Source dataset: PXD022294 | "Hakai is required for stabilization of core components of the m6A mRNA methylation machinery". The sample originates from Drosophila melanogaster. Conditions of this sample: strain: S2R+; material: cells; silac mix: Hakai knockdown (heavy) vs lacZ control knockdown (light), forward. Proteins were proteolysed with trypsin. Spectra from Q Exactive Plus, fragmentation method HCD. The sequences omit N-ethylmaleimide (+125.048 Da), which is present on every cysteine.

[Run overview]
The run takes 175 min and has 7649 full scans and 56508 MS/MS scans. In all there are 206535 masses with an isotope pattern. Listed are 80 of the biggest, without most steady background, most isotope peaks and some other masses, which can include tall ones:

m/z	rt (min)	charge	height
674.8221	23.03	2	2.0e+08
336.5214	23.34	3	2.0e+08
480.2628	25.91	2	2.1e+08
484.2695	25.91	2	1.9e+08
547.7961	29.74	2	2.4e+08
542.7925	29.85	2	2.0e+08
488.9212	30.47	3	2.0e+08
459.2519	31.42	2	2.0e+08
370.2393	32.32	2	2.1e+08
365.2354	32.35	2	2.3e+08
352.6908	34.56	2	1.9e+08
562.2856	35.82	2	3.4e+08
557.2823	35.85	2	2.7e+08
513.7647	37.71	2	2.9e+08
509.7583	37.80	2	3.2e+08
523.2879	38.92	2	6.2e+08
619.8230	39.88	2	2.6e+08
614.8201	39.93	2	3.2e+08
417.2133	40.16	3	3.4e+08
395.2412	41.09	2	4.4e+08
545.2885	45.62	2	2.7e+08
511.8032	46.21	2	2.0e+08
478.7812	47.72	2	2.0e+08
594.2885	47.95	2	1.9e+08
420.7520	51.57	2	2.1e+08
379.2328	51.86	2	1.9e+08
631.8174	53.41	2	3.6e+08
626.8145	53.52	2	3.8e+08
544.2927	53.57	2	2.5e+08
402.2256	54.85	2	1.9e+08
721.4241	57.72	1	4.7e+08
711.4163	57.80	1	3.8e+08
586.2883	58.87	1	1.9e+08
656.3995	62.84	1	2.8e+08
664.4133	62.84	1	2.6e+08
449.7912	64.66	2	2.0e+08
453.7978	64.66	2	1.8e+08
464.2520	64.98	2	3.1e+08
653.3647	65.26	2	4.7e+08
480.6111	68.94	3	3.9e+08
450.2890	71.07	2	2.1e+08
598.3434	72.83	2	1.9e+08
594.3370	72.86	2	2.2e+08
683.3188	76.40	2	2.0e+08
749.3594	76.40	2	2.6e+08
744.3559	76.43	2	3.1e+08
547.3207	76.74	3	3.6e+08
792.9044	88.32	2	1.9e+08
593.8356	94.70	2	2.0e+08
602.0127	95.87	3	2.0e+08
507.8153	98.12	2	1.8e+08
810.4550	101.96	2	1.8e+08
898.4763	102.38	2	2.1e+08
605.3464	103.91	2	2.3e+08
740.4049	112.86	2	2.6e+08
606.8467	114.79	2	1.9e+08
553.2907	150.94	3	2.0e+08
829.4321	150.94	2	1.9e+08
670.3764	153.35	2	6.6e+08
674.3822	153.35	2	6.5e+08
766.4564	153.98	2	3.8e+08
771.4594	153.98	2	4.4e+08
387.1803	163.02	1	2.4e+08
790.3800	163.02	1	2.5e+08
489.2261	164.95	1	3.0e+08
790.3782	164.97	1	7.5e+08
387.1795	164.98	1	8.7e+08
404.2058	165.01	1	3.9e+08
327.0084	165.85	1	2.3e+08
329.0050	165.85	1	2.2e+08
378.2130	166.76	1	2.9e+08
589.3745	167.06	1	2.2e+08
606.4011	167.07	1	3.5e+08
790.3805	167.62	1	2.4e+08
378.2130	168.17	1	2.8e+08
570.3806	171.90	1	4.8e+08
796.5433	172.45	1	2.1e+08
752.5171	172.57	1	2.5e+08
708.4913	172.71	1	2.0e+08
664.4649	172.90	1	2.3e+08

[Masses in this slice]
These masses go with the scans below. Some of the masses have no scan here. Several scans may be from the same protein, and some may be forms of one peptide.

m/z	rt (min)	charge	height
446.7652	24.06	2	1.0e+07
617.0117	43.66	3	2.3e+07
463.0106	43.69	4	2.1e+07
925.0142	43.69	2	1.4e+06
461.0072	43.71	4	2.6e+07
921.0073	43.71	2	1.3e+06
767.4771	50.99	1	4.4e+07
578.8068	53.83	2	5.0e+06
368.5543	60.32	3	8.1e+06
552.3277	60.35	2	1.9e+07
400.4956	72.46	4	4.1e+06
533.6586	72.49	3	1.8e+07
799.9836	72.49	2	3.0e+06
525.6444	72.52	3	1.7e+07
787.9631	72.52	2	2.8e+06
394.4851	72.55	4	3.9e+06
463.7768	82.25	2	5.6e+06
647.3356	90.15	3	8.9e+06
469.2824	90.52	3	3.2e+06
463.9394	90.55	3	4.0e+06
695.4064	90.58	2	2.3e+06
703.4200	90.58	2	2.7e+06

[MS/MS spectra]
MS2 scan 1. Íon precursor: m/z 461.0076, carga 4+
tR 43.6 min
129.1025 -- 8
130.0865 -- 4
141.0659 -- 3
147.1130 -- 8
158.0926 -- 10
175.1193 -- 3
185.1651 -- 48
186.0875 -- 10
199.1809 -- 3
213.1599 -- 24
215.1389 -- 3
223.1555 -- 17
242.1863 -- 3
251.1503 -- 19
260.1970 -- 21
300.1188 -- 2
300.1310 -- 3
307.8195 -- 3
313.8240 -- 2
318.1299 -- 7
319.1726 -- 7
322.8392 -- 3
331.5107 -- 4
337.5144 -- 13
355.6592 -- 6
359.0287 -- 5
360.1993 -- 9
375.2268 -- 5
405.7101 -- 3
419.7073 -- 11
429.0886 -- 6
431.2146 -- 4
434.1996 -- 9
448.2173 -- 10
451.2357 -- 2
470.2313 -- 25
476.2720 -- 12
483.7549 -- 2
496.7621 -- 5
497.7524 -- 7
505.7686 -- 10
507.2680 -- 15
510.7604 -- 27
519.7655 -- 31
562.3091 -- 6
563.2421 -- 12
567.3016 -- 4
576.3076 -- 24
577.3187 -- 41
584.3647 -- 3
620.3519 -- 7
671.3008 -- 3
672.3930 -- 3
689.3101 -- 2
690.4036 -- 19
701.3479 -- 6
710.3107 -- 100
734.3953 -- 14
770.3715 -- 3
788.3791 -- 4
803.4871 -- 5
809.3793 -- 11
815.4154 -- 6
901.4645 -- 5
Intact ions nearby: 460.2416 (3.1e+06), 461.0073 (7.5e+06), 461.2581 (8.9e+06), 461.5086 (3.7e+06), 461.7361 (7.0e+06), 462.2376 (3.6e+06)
Fragment ions: 129.1025 y1-H2O | 130.0865 y1-NH3 | 147.1130 y1 | 158.0926 internal-GQ-CO | 185.1651 internal-VI-CO | 186.0875 internal-GQ | 213.1599 internal-VI | 215.1389 internal-LT | 223.1555 a2 | 242.1863 y2-H2O | 251.1503 b2 | 260.1970 y2 | 300.1188 internal-TTD-H2O | 313.8240 b9 3+ | 318.1299 internal-TTD | 375.2268 y3 | 419.7073 b8 2+ | 431.2146 internal-LTTD | 470.2313 b9 2+ | 476.2720 y4 | 510.7604 b10-H2O 2+ | 519.7655 b10 2+ | 567.3016 b11-H2O 2+ | 576.3076 b11 2+ | 577.3187 y5 | 672.3930 y6-H2O | 690.4036 y6 | 701.3479 b7 | 803.4871 y7
Putative IDs:
#1 HIAGGQHHTVILTTDLK - 0.99
Protein: Regulator of chromosome condensation (Rcc1, P25171)

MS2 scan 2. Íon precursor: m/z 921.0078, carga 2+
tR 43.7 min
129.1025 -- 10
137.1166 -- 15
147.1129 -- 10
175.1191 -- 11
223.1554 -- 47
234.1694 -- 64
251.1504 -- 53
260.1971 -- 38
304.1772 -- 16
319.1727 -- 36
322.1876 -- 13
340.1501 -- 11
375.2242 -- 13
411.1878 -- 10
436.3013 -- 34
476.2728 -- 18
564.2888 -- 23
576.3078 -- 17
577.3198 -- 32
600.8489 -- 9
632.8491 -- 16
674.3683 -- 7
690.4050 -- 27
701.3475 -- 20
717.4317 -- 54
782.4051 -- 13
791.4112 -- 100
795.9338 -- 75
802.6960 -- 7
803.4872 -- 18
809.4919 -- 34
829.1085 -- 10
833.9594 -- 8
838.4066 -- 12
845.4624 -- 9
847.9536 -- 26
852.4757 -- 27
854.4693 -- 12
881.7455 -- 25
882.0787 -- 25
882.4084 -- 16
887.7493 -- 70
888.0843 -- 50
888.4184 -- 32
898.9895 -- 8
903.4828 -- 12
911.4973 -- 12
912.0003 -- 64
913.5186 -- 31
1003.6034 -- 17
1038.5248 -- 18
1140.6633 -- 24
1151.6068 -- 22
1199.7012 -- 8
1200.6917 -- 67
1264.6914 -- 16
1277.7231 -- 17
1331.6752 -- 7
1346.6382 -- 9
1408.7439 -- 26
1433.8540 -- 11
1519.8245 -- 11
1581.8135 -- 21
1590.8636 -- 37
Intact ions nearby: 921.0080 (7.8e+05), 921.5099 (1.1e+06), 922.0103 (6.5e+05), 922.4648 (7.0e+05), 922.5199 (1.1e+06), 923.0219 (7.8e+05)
The same neutral mass as scan 1, in a different charge state and at about the same time. Shared peaks include that scan's b11 2+, y1, y2, y3, y4, y5, y6 and y7.
Fragment ions: 129.1025 y1-H2O | 147.1129 y1 | 223.1554 a2 | 251.1504 b2 | 260.1971 y2 | 304.1772 b3-H2O | 322.1876 b3 | 375.2242 y3 | 476.2728 y4 | 564.2888 b6 | 576.3078 b11 2+ | 577.3198 y5 | 632.8491 b12 2+ | 674.3683 b13-H2O 2+ | 690.4050 y6 | 701.3475 b7 | 782.4051 b15-H2O 2+ | 791.4112 b15 2+ | 795.9338 y15 2+ | 803.4872 y7 | 838.4066 b8 | 847.9536 b16 2+ | 852.4757 y16 2+ | 912.0003 p-H2O 2+ | 1003.6034 y9 | 1038.5248 b10 | 1140.6633 y10 | 1151.6068 b11 | 1264.6914 b12 | 1277.7231 y11 | 1519.8245 y14 | 1581.8135 b15 | 1590.8636 y15
Putative IDs:
#1 HIAGGQHHTVILTTDLK - 0.99
Protein: Regulator of chromosome condensation (Rcc1, P25171)

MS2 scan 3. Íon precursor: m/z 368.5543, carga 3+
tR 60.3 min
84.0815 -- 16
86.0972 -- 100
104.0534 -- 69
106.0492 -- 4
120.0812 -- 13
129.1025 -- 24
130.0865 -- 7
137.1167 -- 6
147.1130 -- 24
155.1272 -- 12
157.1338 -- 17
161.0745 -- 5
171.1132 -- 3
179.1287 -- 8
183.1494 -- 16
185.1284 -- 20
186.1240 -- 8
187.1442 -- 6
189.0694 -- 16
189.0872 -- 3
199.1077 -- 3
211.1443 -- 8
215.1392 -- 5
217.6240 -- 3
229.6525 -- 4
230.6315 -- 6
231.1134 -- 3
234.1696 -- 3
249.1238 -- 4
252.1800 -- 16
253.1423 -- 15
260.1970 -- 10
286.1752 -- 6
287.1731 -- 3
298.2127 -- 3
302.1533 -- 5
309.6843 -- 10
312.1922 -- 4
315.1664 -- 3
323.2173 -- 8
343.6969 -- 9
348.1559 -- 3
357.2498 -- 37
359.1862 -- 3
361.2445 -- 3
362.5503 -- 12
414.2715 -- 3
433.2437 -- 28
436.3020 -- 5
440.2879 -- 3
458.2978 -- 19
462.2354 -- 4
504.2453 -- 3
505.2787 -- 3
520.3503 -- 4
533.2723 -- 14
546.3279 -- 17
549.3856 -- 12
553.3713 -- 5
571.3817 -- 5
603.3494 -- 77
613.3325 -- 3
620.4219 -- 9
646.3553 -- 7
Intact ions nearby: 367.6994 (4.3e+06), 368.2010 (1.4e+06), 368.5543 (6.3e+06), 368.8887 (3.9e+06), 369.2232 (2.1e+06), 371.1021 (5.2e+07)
Fragment ions: 84.0815 imm. K-NH3 | 86.0972 imm. L/I | 120.0812 imm. F | 129.1025 y1-H2O | 130.0865 y1-NH3 | 147.1130 y1 | 179.1287 y3 2+ | 186.1240 b2 | 229.6525 y4 2+ | 260.1970 y2 | 286.1752 internal-ALT | 287.1731 a3 | 312.1922 internal-LTP | 315.1664 b3 | 348.1559 internal-EFA | 357.2498 y3 | 362.5503 p-H2O 3+ | 433.2437 internal-FALT | 440.2879 y4-H2O | 458.2978 y4 | 462.2354 b4 | 505.2787 a5 | 533.2723 b5 | 553.3713 y5-H2O | 571.3817 y5 | 646.3553 b6
Putative IDs:
#1 GKEFALTPIK - 0.99
Protein: Regulator of chromosome condensation (Rcc1, P25171)

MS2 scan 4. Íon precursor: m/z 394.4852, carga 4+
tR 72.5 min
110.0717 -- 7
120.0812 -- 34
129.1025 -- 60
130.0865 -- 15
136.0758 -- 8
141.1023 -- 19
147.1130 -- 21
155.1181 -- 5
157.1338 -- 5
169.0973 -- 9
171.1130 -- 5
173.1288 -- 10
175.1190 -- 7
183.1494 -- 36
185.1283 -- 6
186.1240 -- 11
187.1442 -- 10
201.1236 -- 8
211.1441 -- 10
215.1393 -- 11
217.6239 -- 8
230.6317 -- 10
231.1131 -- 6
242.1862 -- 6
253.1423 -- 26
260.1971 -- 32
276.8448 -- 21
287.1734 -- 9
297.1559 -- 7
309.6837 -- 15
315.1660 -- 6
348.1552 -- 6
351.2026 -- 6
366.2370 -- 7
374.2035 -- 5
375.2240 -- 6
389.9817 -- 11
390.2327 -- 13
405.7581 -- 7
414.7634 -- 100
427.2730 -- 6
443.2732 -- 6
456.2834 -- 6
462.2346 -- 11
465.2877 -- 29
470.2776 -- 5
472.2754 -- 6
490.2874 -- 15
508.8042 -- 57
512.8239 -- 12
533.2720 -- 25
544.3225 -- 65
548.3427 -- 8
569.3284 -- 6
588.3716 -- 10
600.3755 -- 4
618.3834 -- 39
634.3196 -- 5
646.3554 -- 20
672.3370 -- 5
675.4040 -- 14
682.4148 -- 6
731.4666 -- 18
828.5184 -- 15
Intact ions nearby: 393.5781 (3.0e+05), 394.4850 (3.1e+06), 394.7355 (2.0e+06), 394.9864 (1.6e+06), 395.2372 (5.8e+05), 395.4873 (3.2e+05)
Relative to scan 3, this peptide measures about 471.27 Da heavier. The peaks in common include that scan's b2, b3, b4, b5, b6, y1 and y2. Shifted by that mass, divided by the ion's charge: scan 3's y3 to 828.5184 (y7 here), y3 2+ to 414.7634 (y7 2+ here), y4 2+ to 465.2877 (y8 2+ here).
Fragment ions: 120.0812 imm. F | 129.1025 y1-H2O | 130.0865 y1-NH3 | 147.1130 y1 | 157.1338 internal-AL-CO | 169.0973 b2-NH3 | 183.1494 internal-PI-CO | 185.1283 internal-AL | 186.1240 b2 | 187.1442 internal-LT-CO | 211.1441 internal-PI | 215.1393 internal-LT | 242.1862 y2-H2O | 260.1971 y2 | 276.8448 y7 3+ | 287.1734 a3 | 297.1559 b3-H2O | 315.1660 b3 | 348.1552 internal-EFA | 366.2370 y6 2+ | 374.2035 b7 2+ | 389.9817 p-H2O 4+ | 390.2327 p-H2O 4+ isotope | 405.7581 y7-H2O 2+ | 414.7634 y7 2+ | 456.2834 y8-H2O 2+ | 462.2346 b4 | 465.2877 y8 2+ | 472.2754 y4-H2O | 490.2874 y4 | 512.8239 y9-H2O 2+ | 533.2720 b5 | 548.3427 y10-H2O 2+ | 569.3284 internal-PIKTE | 600.3755 y5-H2O | 618.3834 y5 | 646.3554 b6 | 682.4148 internal-PIKTEL | 731.4666 y6 | 828.5184 y7
Putative IDs:
#1 GKEFALTPIKTELK - 0.99
Protein: Regulator of chromosome condensation (Rcc1, P25171)

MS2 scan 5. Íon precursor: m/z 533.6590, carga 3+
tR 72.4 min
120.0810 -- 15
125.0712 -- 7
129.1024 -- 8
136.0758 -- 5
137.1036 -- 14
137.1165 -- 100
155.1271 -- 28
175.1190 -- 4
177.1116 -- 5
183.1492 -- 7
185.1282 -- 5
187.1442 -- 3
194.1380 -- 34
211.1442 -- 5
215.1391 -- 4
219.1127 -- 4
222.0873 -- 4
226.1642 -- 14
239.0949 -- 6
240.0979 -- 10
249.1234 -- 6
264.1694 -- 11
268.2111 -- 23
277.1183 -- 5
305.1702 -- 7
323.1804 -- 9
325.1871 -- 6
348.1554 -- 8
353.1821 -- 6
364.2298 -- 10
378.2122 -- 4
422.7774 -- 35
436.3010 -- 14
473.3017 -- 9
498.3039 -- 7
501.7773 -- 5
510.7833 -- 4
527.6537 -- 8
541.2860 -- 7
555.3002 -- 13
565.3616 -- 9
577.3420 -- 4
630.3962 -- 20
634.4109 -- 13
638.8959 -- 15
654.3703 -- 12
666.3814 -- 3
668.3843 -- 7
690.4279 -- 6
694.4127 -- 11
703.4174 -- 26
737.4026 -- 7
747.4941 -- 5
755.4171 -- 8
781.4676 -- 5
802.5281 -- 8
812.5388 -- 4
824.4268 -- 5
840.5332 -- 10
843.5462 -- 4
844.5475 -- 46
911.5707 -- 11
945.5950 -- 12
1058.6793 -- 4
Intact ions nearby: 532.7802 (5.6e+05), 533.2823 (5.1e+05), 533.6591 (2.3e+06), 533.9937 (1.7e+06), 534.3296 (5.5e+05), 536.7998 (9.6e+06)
Fragment ions: 120.0810 imm. F | 137.1165 y1-H2O | 155.1271 y1 | 177.1116 b2-NH3 | 183.1492 internal-PI-CO | 185.1282 internal-AL | 187.1442 internal-LT-CO | 194.1380 b2 | 211.1442 internal-PI | 215.1391 internal-LT | 219.1127 internal-FA | 249.1234 internal-EF-CO | 268.2111 y2 | 277.1183 internal-EF | 305.1702 b3-H2O | 323.1804 b3 | 348.1554 internal-EFA | 378.2122 b7 2+ | 422.7774 y7 2+ | 473.3017 y8 2+ | 498.3039 y4 | 527.6537 p-H2O 3+ | 541.2860 b5 | 565.3616 y10 2+ | 577.3420 internal-PIK[Label:13C(6)15N(2)]TE | 634.4109 y5 | 638.8959 y11 2+ | 654.3703 b6 | 666.3814 b12 2+ | 690.4279 internal-PIK[Label:13C(6)15N(2)]TEL | 694.4127 y12-H2O 2+ | 703.4174 y12 2+ | 737.4026 b7-H2O | 747.4941 y6 | 755.4171 b7 | 844.5475 y7 | 945.5950 y8 | 1058.6793 y9
Putative IDs:
#1 GK[Label:13C(6)15N(2)]EFALTPIK[Label:13C(6)15N(2)]TELK[Label:13C(6)15N(2)] - 0.99
Protein: Regulator of chromosome condensation (Rcc1, P25171)

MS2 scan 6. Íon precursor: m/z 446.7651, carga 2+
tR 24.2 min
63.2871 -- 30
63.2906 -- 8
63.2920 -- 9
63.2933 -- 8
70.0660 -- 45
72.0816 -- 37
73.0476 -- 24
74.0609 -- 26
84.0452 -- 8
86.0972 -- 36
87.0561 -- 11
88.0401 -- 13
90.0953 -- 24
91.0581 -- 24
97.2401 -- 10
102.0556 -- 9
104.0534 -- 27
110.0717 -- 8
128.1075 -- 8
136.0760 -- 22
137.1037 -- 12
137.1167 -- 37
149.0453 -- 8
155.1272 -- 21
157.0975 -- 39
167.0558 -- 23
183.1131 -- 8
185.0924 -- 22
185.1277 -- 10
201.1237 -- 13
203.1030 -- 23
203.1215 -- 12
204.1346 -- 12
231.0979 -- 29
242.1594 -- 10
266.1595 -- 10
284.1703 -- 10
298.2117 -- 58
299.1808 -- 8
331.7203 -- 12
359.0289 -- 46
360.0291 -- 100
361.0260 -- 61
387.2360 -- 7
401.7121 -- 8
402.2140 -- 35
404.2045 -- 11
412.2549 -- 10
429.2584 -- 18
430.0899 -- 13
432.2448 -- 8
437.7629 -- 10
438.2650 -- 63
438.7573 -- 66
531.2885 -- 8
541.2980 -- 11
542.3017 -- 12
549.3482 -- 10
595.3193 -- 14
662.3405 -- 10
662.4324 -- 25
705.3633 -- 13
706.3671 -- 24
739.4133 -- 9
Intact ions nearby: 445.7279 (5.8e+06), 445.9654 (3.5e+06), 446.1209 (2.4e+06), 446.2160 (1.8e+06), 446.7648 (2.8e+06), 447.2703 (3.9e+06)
Fragment ions: 74.0609 a1 | 84.0452 imm. E-H2O | 86.0972 imm. L/I | 88.0401 imm. D | 102.0556 imm. E | 185.1277 y1 | 203.1030 a2 | 231.0979 b2 | 298.2117 y2 | 331.7203 y5 2+ | 387.2360 y6-H2O 2+ | 437.7629 p-H2O 2+ | 549.3482 y4 | 595.3193 b5 | 662.4324 y5
Putative IDs:
#1 TELK[Label:13C(6)15N(2)]DIR[Label:13C(6)15N(4)] - 0.95
Protein: Regulator of chromosome condensation (Rcc1, P25171)

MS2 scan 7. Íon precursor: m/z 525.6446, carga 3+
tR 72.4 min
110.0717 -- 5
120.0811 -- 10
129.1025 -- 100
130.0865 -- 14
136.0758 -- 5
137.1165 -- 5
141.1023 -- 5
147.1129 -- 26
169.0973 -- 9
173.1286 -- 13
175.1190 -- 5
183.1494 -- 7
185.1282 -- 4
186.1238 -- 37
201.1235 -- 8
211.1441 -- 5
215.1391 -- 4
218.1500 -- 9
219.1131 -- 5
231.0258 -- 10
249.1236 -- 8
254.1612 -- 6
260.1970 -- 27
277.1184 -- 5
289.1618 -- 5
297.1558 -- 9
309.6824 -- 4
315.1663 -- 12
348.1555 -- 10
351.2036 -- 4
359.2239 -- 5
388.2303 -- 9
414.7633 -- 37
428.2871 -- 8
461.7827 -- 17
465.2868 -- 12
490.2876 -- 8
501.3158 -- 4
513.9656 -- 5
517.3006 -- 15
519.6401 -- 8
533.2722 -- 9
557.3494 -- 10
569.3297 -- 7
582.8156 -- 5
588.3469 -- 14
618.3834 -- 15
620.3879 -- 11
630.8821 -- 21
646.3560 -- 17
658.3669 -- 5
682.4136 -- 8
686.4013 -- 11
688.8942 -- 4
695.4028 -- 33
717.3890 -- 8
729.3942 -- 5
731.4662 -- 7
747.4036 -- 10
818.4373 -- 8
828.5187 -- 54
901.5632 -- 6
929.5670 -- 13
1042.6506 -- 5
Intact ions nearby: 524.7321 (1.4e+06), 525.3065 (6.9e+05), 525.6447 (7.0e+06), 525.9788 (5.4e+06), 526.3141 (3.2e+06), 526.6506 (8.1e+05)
Same neutral mass as scan 4, in a different charge state and at about the same time. Recurring here: that scan's y1, y2, y4, y5, y6, y7, y7 2+ and y8 2+.
Fragment ions: 120.0811 imm. F | 129.1025 y1-H2O | 130.0865 y1-NH3 | 147.1129 y1 | 169.0973 b2-NH3 | 183.1494 internal-PI-CO | 185.1282 internal-AL | 186.1238 b2 | 211.1441 internal-PI | 215.1391 internal-LT | 219.1131 internal-FA | 249.1236 internal-EF-CO | 260.1970 y2 | 277.1184 internal-EF | 297.1558 b3-H2O | 315.1663 b3 | 348.1555 internal-EFA | 414.7633 y7 2+ | 465.2868 y8 2+ | 490.2876 y4 | 519.6401 p-H2O 3+ | 533.2722 b5 | 557.3494 y10 2+ | 569.3297 internal-PIKTE | 618.3834 y5 | 630.8821 y11 2+ | 646.3560 b6 | 658.3669 b12 2+ | 682.4136 internal-PIKTEL | 686.4013 y12-H2O 2+ | 695.4028 y12 2+ | 729.3942 b7-H2O | 731.4662 y6 | 747.4036 b7 | 828.5187 y7 | 929.5670 y8 | 1042.6506 y9
Putative IDs:
#1 GKEFALTPIKTELK - 0.99
Protein: Regulator of chromosome condensation (Rcc1, P25171)

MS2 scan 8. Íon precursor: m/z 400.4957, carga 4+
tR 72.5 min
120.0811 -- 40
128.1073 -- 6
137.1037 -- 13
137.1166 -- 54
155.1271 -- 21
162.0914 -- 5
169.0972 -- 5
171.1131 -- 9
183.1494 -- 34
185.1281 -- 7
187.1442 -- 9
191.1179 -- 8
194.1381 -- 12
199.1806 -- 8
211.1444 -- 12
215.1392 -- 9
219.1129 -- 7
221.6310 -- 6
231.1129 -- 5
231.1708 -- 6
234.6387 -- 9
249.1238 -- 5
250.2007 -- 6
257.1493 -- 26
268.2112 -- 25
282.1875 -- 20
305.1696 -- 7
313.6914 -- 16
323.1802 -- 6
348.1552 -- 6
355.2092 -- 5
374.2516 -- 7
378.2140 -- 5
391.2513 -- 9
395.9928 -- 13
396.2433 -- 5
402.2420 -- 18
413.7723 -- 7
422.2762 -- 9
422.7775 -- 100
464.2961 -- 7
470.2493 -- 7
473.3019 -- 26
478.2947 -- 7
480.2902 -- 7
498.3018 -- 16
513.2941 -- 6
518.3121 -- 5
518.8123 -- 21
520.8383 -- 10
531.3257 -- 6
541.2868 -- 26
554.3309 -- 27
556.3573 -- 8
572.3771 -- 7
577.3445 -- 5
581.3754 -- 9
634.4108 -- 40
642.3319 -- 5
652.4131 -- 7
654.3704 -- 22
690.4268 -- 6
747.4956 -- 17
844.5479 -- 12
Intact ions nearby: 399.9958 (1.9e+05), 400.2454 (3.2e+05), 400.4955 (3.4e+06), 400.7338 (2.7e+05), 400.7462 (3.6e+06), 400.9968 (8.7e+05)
The same neutral mass as scan 5, at another charge and at about the same time. The peaks in common include scan 5's y1, y2, y4, y5, y6, y7, y7 2+ and y8 2+.
Fragment ions: 120.0811 imm. F | 137.1166 y1-H2O | 155.1271 y1 | 162.0914 b3 2+ | 183.1494 internal-PI-CO | 185.1281 internal-AL | 187.1442 internal-LT-CO | 191.1179 internal-FA-CO | 194.1381 b2 | 211.1444 internal-PI | 215.1392 internal-LT | 219.1129 internal-FA | 250.2007 y2-H2O | 268.2112 y2 | 282.1875 y7 3+ | 305.1696 b3-H2O | 323.1802 b3 | 348.1552 internal-EFA | 374.2516 y6 2+ | 378.2140 b7 2+ | 395.9928 p-H2O 4+ | 396.2433 p-H2O 4+ isotope | 413.7723 y7-H2O 2+ | 422.7775 y7 2+ | 464.2961 y8-H2O 2+ | 470.2493 b4 | 473.3019 y8 2+ | 480.2902 y4-H2O | 498.3018 y4 | 513.2941 a5 | 520.8383 y9-H2O 2+ | 541.2868 b5 | 556.3573 y10-H2O 2+ | 577.3445 internal-PIK[Label:13C(6)15N(2)]TE | 634.4108 y5 | 654.3704 b6 | 690.4268 internal-PIK[Label:13C(6)15N(2)]TEL | 747.4956 y6 | 844.5479 y7
Putative IDs:
#1 GK[Label:13C(6)15N(2)]EFALTPIK[Label:13C(6)15N(2)]TELK[Label:13C(6)15N(2)] - 0.99
Protein: Regulator of chromosome condensation (Rcc1, P25171)

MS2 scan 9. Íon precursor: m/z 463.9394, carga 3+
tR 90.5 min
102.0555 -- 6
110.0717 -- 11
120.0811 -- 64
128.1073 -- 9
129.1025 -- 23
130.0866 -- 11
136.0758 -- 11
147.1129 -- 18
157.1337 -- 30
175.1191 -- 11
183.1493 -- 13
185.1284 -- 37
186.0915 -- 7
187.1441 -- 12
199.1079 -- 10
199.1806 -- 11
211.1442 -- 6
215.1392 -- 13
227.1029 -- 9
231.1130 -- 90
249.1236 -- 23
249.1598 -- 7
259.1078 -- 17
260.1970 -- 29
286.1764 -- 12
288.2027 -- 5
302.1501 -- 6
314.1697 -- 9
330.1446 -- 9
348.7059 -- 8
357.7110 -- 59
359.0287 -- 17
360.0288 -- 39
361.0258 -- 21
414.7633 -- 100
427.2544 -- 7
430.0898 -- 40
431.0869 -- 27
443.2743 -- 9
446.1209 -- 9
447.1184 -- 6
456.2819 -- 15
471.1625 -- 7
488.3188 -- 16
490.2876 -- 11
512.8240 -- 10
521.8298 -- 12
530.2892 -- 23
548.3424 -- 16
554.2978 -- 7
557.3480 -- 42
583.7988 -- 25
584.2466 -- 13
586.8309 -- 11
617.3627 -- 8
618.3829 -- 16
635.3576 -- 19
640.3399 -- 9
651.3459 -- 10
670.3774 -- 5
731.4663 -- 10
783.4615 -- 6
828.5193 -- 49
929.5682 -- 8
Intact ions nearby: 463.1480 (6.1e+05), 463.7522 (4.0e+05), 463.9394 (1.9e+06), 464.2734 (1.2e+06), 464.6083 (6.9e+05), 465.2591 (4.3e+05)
Compared with scan 4, the neutral mass is about 185.12 Da lighter. Shared peaks include that scan's y1, y2, y4, y5, y6, y7 and y7 2+.
Fragment ions: 102.0555 a1 | 120.0811 imm. F | 129.1025 y1-H2O | 130.0866 y1-NH3 | 147.1129 y1 | 249.1236 a2 | 259.1078 b2-H2O | 260.1970 y2 | 286.1764 internal-ALT | 330.1446 b3-H2O | 414.7633 y7 2+ | 456.2819 y8-H2O 2+ | 490.2876 y4 | 512.8240 y9-H2O 2+ | 521.8298 y9 2+ | 548.3424 y10-H2O 2+ | 557.3480 y10 2+ | 618.3829 y5 | 731.4663 y6 | 828.5193 y7 | 929.5682 y8
Putative IDs:
#1 EFALTPIKTELK - 0.99
Protein: Regulator of chromosome condensation (Rcc1, P25171)

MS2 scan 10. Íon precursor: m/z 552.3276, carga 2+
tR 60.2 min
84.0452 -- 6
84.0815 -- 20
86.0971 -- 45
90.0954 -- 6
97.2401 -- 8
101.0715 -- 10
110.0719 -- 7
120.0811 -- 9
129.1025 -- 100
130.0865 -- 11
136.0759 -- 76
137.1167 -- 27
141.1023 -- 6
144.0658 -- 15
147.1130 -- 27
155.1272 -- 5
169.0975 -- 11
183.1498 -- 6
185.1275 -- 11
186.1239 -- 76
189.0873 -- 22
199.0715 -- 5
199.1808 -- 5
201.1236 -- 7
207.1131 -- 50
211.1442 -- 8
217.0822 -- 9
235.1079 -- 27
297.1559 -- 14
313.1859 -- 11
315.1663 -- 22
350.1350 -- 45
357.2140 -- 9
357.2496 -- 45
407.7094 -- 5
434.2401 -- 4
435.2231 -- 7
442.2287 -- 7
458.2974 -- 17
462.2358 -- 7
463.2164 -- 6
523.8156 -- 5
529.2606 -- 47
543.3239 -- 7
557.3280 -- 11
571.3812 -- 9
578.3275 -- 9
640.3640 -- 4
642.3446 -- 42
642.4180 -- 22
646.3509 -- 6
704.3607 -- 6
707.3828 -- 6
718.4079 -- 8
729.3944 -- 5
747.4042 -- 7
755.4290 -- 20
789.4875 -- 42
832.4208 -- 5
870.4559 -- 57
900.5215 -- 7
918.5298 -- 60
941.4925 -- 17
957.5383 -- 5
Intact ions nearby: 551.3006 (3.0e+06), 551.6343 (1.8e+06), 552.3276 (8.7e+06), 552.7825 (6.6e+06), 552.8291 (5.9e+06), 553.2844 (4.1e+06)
Same neutral mass as scan 3, at another charge and at about the same time. Recurring here: that scan's b2, b3, b4, b6, y1, y3, y4 and y5.
Fragment ions: 84.0452 imm. E-H2O | 84.0815 imm. K-NH3 | 86.0971 imm. L/I | 120.0811 imm. F | 129.1025 y1-H2O | 130.0865 y1-NH3 | 147.1130 y1 | 169.0975 b2-NH3 | 186.1239 b2 | 297.1559 b3-H2O | 315.1663 b3 | 357.2496 y3 | 434.2401 a4 | 458.2974 y4 | 462.2358 b4 | 523.8156 y9 2+ | 543.3239 p-H2O 2+ | 571.3812 y5 | 642.4180 y6 | 646.3509 b6 | 729.3944 b7-H2O | 747.4042 b7 | 789.4875 y7 | 900.5215 y8-H2O | 918.5298 y8 | 957.5383 b9
Putative IDs:
#1 GKEFALTPIK - 0.99
Protein: Regulator of chromosome condensation (Rcc1, P25171)

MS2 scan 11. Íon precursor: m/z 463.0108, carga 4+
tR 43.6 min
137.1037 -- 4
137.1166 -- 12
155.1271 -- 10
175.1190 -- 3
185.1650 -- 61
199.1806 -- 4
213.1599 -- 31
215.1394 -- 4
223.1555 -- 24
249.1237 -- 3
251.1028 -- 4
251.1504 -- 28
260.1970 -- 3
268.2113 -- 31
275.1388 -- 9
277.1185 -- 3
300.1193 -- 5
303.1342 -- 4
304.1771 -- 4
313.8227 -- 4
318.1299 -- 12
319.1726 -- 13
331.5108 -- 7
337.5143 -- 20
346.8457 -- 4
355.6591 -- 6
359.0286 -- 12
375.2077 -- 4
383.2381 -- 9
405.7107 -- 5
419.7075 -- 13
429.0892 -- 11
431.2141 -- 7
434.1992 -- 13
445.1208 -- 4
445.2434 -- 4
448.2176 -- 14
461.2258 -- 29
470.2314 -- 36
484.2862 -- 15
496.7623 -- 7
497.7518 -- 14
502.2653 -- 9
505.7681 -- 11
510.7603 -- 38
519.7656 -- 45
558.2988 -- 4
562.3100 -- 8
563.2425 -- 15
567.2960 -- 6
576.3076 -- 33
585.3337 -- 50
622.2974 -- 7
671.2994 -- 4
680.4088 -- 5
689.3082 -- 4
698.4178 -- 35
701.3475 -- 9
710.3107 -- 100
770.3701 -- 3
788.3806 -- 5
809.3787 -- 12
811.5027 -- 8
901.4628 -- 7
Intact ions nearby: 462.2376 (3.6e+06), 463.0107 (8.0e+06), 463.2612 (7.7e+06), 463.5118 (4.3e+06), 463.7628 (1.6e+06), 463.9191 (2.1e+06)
Against scan 1, the neutral mass is about 8.01 Da heavier. The peaks in common include that scan's b2, b7, b8 2+, b9 2+, b9 3+, b10 2+ and b11 2+. Shifted by that mass: that scan's y1 to 155.1271, y2 to 268.2113, y3 to 383.2381, y4 to 484.2862, y5 to 585.3337.
Fragment ions: 137.1166 y1-H2O | 155.1271 y1 | 185.1650 internal-VI-CO | 213.1599 internal-VI | 215.1394 internal-LT | 223.1555 a2 | 251.1504 b2 | 268.2113 y2 | 300.1193 internal-TTD-H2O | 304.1771 b3-H2O | 313.8227 b9 3+ | 318.1299 internal-TTD | 346.8457 b10 3+ | 383.2381 y3 | 419.7075 b8 2+ | 431.2141 internal-LTTD | 461.2258 b9-H2O 2+ | 470.2314 b9 2+ | 484.2862 y4 | 510.7603 b10-H2O 2+ | 519.7656 b10 2+ | 576.3076 b11 2+ | 585.3337 y5 | 680.4088 y6-H2O | 698.4178 y6 | 701.3475 b7 | 811.5027 y7
Putative IDs:
#1 HIAGGQHHTVILTTDLK[Label:13C(6)15N(2)] - 0.99
Protein: Regulator of chromosome condensation (Rcc1, P25171)

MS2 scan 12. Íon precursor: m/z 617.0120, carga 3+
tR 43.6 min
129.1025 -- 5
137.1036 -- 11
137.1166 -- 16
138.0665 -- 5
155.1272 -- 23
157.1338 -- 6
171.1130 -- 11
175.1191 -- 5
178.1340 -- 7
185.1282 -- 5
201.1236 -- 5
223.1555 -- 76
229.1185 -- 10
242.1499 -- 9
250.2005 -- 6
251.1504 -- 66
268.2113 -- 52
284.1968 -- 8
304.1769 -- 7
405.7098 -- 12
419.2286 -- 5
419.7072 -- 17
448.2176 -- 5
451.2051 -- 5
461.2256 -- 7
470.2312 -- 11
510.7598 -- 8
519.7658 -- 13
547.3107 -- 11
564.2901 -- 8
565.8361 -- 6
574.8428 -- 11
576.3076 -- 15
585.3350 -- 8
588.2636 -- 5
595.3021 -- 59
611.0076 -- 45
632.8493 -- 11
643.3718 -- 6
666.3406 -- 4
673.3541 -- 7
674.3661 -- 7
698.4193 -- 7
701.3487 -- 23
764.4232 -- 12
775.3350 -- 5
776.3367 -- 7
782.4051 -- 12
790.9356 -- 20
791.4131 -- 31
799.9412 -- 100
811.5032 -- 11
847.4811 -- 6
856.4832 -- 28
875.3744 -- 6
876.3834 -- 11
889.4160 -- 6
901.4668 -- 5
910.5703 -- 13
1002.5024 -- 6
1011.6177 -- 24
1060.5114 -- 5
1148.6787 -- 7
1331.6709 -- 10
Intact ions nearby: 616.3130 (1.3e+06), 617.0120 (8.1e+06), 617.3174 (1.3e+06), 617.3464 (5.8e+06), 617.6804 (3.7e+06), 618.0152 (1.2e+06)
The same neutral mass as scan 11, at another charge and at about the same time. Shared peaks include scan 11's b9 2+, b10 2+, b11 2+, y1, y2, y5, y6 and y7.
Fragment ions: 137.1166 y1-H2O | 155.1272 y1 | 157.1338 internal-IA-CO | 185.1282 internal-IA | 201.1236 internal-TV | 223.1555 a2 | 229.1185 internal-DL | 242.1499 internal-IAG | 250.2005 y2-H2O | 251.1504 b2 | 268.2113 y2 | 304.1769 b3-H2O | 419.7072 b8 2+ | 461.2256 b9-H2O 2+ | 470.2312 b9 2+ | 510.7598 b10-H2O 2+ | 519.7658 b10 2+ | 564.2901 b6 | 565.8361 y10-H2O 2+ | 574.8428 y10 2+ | 576.3076 b11 2+ | 585.3350 y5 | 611.0076 p-H2O 3+ | 632.8493 b12 2+ | 643.3718 y11 2+ | 673.3541 a7 | 674.3661 b13-H2O 2+ | 698.4193 y6 | 701.3487 b7 | 764.4232 y14 2+ | 782.4051 b15-H2O 2+ | 790.9356 y15-H2O 2+ | 791.4131 b15 2+ | 799.9412 y15 2+ | 811.5032 y7 | 847.4811 y16-H2O 2+ | 856.4832 y16 2+ | 910.5703 y8 | 1011.6177 y9 | 1148.6787 y10
Putative IDs:
#1 HIAGGQHHTVILTTDLK[Label:13C(6)15N(2)] - 0.99
Protein: Regulator of chromosome condensation (Rcc1, P25171)

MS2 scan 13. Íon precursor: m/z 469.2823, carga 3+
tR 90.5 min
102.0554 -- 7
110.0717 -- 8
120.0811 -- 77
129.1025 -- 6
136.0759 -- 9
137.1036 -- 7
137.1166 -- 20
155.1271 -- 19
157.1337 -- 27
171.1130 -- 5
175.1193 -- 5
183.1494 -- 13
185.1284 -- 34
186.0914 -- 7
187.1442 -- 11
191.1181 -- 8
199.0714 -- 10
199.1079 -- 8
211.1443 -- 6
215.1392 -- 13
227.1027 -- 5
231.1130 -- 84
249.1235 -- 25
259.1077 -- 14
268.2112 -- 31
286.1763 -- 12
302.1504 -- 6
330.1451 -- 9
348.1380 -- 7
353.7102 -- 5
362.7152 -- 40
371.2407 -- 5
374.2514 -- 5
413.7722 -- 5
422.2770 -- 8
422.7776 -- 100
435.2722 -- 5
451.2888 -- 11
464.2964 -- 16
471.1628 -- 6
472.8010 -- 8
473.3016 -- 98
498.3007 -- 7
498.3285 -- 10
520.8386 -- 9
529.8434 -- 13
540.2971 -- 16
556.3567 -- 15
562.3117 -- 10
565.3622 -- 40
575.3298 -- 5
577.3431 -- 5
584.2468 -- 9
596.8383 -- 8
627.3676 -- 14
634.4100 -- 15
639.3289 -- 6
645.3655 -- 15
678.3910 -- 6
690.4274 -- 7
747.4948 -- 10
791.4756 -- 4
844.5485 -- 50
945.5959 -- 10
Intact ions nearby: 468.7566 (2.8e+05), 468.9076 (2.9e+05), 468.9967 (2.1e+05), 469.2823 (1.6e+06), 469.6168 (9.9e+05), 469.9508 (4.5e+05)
Against scan 9, the neutral mass is about 16.03 Da heavier. Moved by the same mass, divided by the ion's charge: that scan's y5 to 634.4100, y6 to 747.4948, y7 to 844.5485, y7 2+ to 422.7776, y8 to 945.5959.
Fragment ions: 102.0554 a1 | 120.0811 imm. F | 137.1166 y1-H2O | 155.1271 y1 | 157.1337 internal-AL-CO | 171.1130 internal-TP-CO | 183.1494 internal-PI-CO | 185.1284 internal-AL | 187.1442 internal-LT-CO | 199.1079 internal-TP | 211.1443 internal-PI | 215.1392 internal-LT | 249.1235 a2 | 259.1077 b2-H2O | 268.2112 y2 | 286.1763 internal-ALT | 330.1451 b3-H2O | 374.2514 y6 2+ | 413.7722 y7-H2O 2+ | 422.7776 y7 2+ | 464.2964 y8-H2O 2+ | 473.3016 y8 2+ | 498.3007 y4 | 520.8386 y9-H2O 2+ | 529.8434 y9 2+ | 556.3567 y10-H2O 2+ | 565.3622 y10 2+ | 577.3431 internal-PIK[Label:13C(6)15N(2)]TE | 634.4100 y5 | 690.4274 internal-PIK[Label:13C(6)15N(2)]TEL | 747.4948 y6 | 844.5485 y7 | 945.5959 y8
Putative IDs:
#1 EFALTPIK[Label:13C(6)15N(2)]TELK[Label:13C(6)15N(2)] - 0.99
Protein: Regulator of chromosome condensation (Rcc1, P25171)

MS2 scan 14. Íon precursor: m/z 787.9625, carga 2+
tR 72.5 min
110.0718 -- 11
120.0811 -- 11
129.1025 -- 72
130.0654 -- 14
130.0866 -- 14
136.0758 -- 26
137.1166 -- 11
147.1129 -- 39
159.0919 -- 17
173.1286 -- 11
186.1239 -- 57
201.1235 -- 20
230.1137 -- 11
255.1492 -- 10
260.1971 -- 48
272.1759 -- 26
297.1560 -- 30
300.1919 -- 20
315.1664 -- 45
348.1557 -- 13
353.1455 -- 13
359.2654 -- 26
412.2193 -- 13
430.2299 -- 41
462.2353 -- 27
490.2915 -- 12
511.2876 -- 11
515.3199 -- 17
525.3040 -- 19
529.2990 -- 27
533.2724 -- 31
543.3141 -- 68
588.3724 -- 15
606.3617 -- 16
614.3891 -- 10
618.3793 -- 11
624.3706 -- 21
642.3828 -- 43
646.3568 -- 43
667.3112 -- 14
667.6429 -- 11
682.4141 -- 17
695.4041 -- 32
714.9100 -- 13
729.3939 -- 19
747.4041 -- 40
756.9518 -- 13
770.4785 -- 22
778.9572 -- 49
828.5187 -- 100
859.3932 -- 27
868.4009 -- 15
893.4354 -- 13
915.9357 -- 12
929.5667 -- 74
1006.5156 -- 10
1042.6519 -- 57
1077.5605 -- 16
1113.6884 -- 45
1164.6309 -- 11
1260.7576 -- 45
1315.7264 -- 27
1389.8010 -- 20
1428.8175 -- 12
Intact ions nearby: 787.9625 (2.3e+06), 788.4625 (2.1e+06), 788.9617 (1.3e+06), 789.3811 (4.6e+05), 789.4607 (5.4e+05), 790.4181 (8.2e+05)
The same neutral mass as scan 4, at another charge and at about the same time. The peaks in common include scan 4's b4, b5, b6, y1, y2, y4, y5 and y7.
Fragment ions: 120.0811 imm. F | 129.1025 y1-H2O | 130.0866 y1-NH3 | 147.1129 y1 | 186.1239 b2 | 260.1971 y2 | 297.1560 b3-H2O | 315.1664 b3 | 348.1557 internal-EFA | 462.2353 b4 | 490.2915 y4 | 533.2724 b5 | 618.3793 y5 | 646.3568 b6 | 682.4141 internal-PIKTEL | 695.4041 y12 2+ | 714.9100 b13 2+ | 729.3939 b7-H2O | 747.4041 b7 | 778.9572 p-H2O 2+ | 828.5187 y7 | 929.5667 y8 | 1042.6519 y9 | 1113.6884 y10 | 1260.7576 y11 | 1315.7264 b12 | 1389.8010 y12 | 1428.8175 b13
Putative IDs:
#1 GKEFALTPIKTELK - 0.99
Protein: Regulator of chromosome condensation (Rcc1, P25171)

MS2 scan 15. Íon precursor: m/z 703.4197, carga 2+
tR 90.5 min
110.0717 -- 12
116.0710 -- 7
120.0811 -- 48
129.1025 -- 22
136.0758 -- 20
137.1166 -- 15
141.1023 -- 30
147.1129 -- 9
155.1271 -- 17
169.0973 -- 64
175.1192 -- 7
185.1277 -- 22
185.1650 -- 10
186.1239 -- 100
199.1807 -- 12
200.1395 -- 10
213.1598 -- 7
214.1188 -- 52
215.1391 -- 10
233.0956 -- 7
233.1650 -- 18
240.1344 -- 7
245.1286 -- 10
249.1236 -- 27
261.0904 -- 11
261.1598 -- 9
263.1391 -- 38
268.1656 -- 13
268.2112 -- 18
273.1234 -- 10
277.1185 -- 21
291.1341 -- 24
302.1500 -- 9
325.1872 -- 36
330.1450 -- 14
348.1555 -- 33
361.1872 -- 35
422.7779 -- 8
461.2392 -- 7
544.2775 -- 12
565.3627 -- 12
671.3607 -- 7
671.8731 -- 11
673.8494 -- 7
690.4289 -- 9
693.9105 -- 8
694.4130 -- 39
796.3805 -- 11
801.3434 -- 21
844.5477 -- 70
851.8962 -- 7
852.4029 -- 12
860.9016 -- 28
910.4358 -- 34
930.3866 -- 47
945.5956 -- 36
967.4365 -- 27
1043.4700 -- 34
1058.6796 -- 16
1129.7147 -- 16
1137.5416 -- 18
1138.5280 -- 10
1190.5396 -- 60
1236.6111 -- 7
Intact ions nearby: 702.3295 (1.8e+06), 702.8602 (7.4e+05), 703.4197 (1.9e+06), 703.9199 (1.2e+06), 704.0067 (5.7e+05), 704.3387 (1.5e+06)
Same neutral mass as scan 13, in a different charge state and at about the same time. The peaks in common include that scan's y1, y2, y7, y7 2+, y8 and y10 2+.
Fragment ions: 120.0811 imm. F | 137.1166 y1-H2O | 155.1271 y1 | 249.1236 a2 | 268.2112 y2 | 277.1185 b2 | 330.1450 b3-H2O | 348.1555 b3 | 422.7779 y7 2+ | 461.2392 b4 | 544.2775 b5-H2O | 565.3627 y10 2+ | 690.4289 internal-PIK[Label:13C(6)15N(2)]TEL | 694.4130 p-H2O 2+ | 844.5477 y7 | 945.5956 y8 | 1058.6796 y9 | 1129.7147 y10
Putative IDs:
#1 EFALTPIK[Label:13C(6)15N(2)]TELK[Label:13C(6)15N(2)] - 0.99
Protein: Regulator of chromosome condensation (Rcc1, P25171)

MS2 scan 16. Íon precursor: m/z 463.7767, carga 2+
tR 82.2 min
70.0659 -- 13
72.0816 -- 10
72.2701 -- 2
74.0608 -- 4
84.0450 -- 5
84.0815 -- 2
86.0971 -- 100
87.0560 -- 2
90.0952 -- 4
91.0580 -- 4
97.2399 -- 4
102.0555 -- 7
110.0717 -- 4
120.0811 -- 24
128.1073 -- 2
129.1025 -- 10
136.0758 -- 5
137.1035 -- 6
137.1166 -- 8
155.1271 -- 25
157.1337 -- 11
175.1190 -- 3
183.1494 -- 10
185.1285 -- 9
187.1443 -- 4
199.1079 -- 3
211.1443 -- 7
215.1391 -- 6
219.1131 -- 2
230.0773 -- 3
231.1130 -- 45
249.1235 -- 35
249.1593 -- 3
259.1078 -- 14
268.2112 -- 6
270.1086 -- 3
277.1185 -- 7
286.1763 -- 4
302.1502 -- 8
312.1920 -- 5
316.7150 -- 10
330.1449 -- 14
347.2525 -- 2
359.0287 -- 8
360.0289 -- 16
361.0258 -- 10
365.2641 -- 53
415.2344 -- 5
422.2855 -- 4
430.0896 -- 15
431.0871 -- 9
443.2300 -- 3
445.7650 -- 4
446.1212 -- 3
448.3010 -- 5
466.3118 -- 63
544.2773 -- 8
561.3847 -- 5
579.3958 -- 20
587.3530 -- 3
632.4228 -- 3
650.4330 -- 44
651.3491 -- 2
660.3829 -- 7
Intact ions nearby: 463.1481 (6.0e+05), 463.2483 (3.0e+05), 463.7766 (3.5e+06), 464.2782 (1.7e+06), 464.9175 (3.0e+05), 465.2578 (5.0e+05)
Relative to scan 15, the neutral mass is about 479.29 Da lighter. Recurring here: that scan's b2, y1 and y2. Moved by the same mass: scan 15's y7 to 365.2641 (y3 here), y8 to 466.3118 (y4 here), y9 to 579.3958 (y5 here), y10 to 650.4330 (y6 here).
Fragment ions: 70.0659 imm. P | 74.0608 imm. T | 84.0450 imm. E-H2O | 86.0971 imm. L/I | 102.0555 a1 | 120.0811 imm. F | 137.1166 y1-H2O | 155.1271 y1 | 157.1337 internal-AL-CO | 183.1494 internal-PI-CO | 185.1285 internal-AL | 187.1443 internal-LT-CO | 199.1079 internal-TP | 211.1443 internal-PI | 215.1391 internal-LT | 219.1131 internal-FA | 249.1235 a2 | 259.1078 b2-H2O | 268.2112 y2 | 277.1185 b2 | 286.1763 internal-ALT | 312.1920 internal-LTP | 316.7150 y6-H2O 2+ | 330.1449 b3-H2O | 347.2525 y3-H2O | 365.2641 y3 | 443.2300 b4-H2O | 448.3010 y4-H2O | 466.3118 y4 | 544.2773 b5-H2O | 561.3847 y5-H2O | 579.3958 y5 | 632.4228 y6-H2O | 650.4330 y6
Putative IDs:
#1 EFALTPIK[Label:13C(6)15N(2)] - 0.99
Protein: Regulator of chromosome condensation (Rcc1, P25171)

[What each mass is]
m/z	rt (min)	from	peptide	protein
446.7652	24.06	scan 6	TELK[Label:13C(6)15N(2)]DIR[Label:13C(6)15N(4)]	Rcc1
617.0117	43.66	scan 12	HIAGGQHHTVILTTDLK[Label:13C(6)15N(2)]	Rcc1
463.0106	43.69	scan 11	HIAGGQHHTVILTTDLK[Label:13C(6)15N(2)]	Rcc1
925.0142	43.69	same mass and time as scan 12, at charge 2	HIAGGQHHTVILTTDLK[Label:13C(6)15N(2)]	Rcc1
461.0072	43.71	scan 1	HIAGGQHHTVILTTDLK	Rcc1
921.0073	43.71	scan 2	HIAGGQHHTVILTTDLK	Rcc1
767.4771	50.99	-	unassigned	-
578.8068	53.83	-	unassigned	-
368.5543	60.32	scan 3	GKEFALTPIK	Rcc1
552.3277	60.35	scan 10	GKEFALTPIK	Rcc1
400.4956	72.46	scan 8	GK[Label:13C(6)15N(2)]EFALTPIK[Label:13C(6)15N(2)]TELK[Label:13C(6)15N(2)]	Rcc1
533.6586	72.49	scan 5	GK[Label:13C(6)15N(2)]EFALTPIK[Label:13C(6)15N(2)]TELK[Label:13C(6)15N(2)]	Rcc1
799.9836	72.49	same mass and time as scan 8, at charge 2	GK[Label:13C(6)15N(2)]EFALTPIK[Label:13C(6)15N(2)]TELK[Label:13C(6)15N(2)]	Rcc1
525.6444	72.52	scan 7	GKEFALTPIKTELK	Rcc1
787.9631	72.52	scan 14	GKEFALTPIKTELK	Rcc1
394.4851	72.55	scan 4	GKEFALTPIKTELK	Rcc1
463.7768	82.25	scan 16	EFALTPIK[Label:13C(6)15N(2)]	Rcc1
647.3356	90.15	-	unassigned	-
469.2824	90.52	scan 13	EFALTPIK[Label:13C(6)15N(2)]TELK[Label:13C(6)15N(2)]	Rcc1
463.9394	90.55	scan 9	EFALTPIKTELK	Rcc1
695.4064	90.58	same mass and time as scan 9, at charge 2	EFALTPIKTELK	Rcc1
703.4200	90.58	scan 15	EFALTPIK[Label:13C(6)15N(2)]TELK[Label:13C(6)15N(2)]	Rcc1

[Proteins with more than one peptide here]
- Scans 1, 2, 3, 4, 5, 6, 7, 8, 9, 10, 11, 12, 13, 14, 15 and 16: 6 peptides of Regulator of chromosome condensation (Rcc1, P25171). These scans cover residues 280-313 of its 547 residues.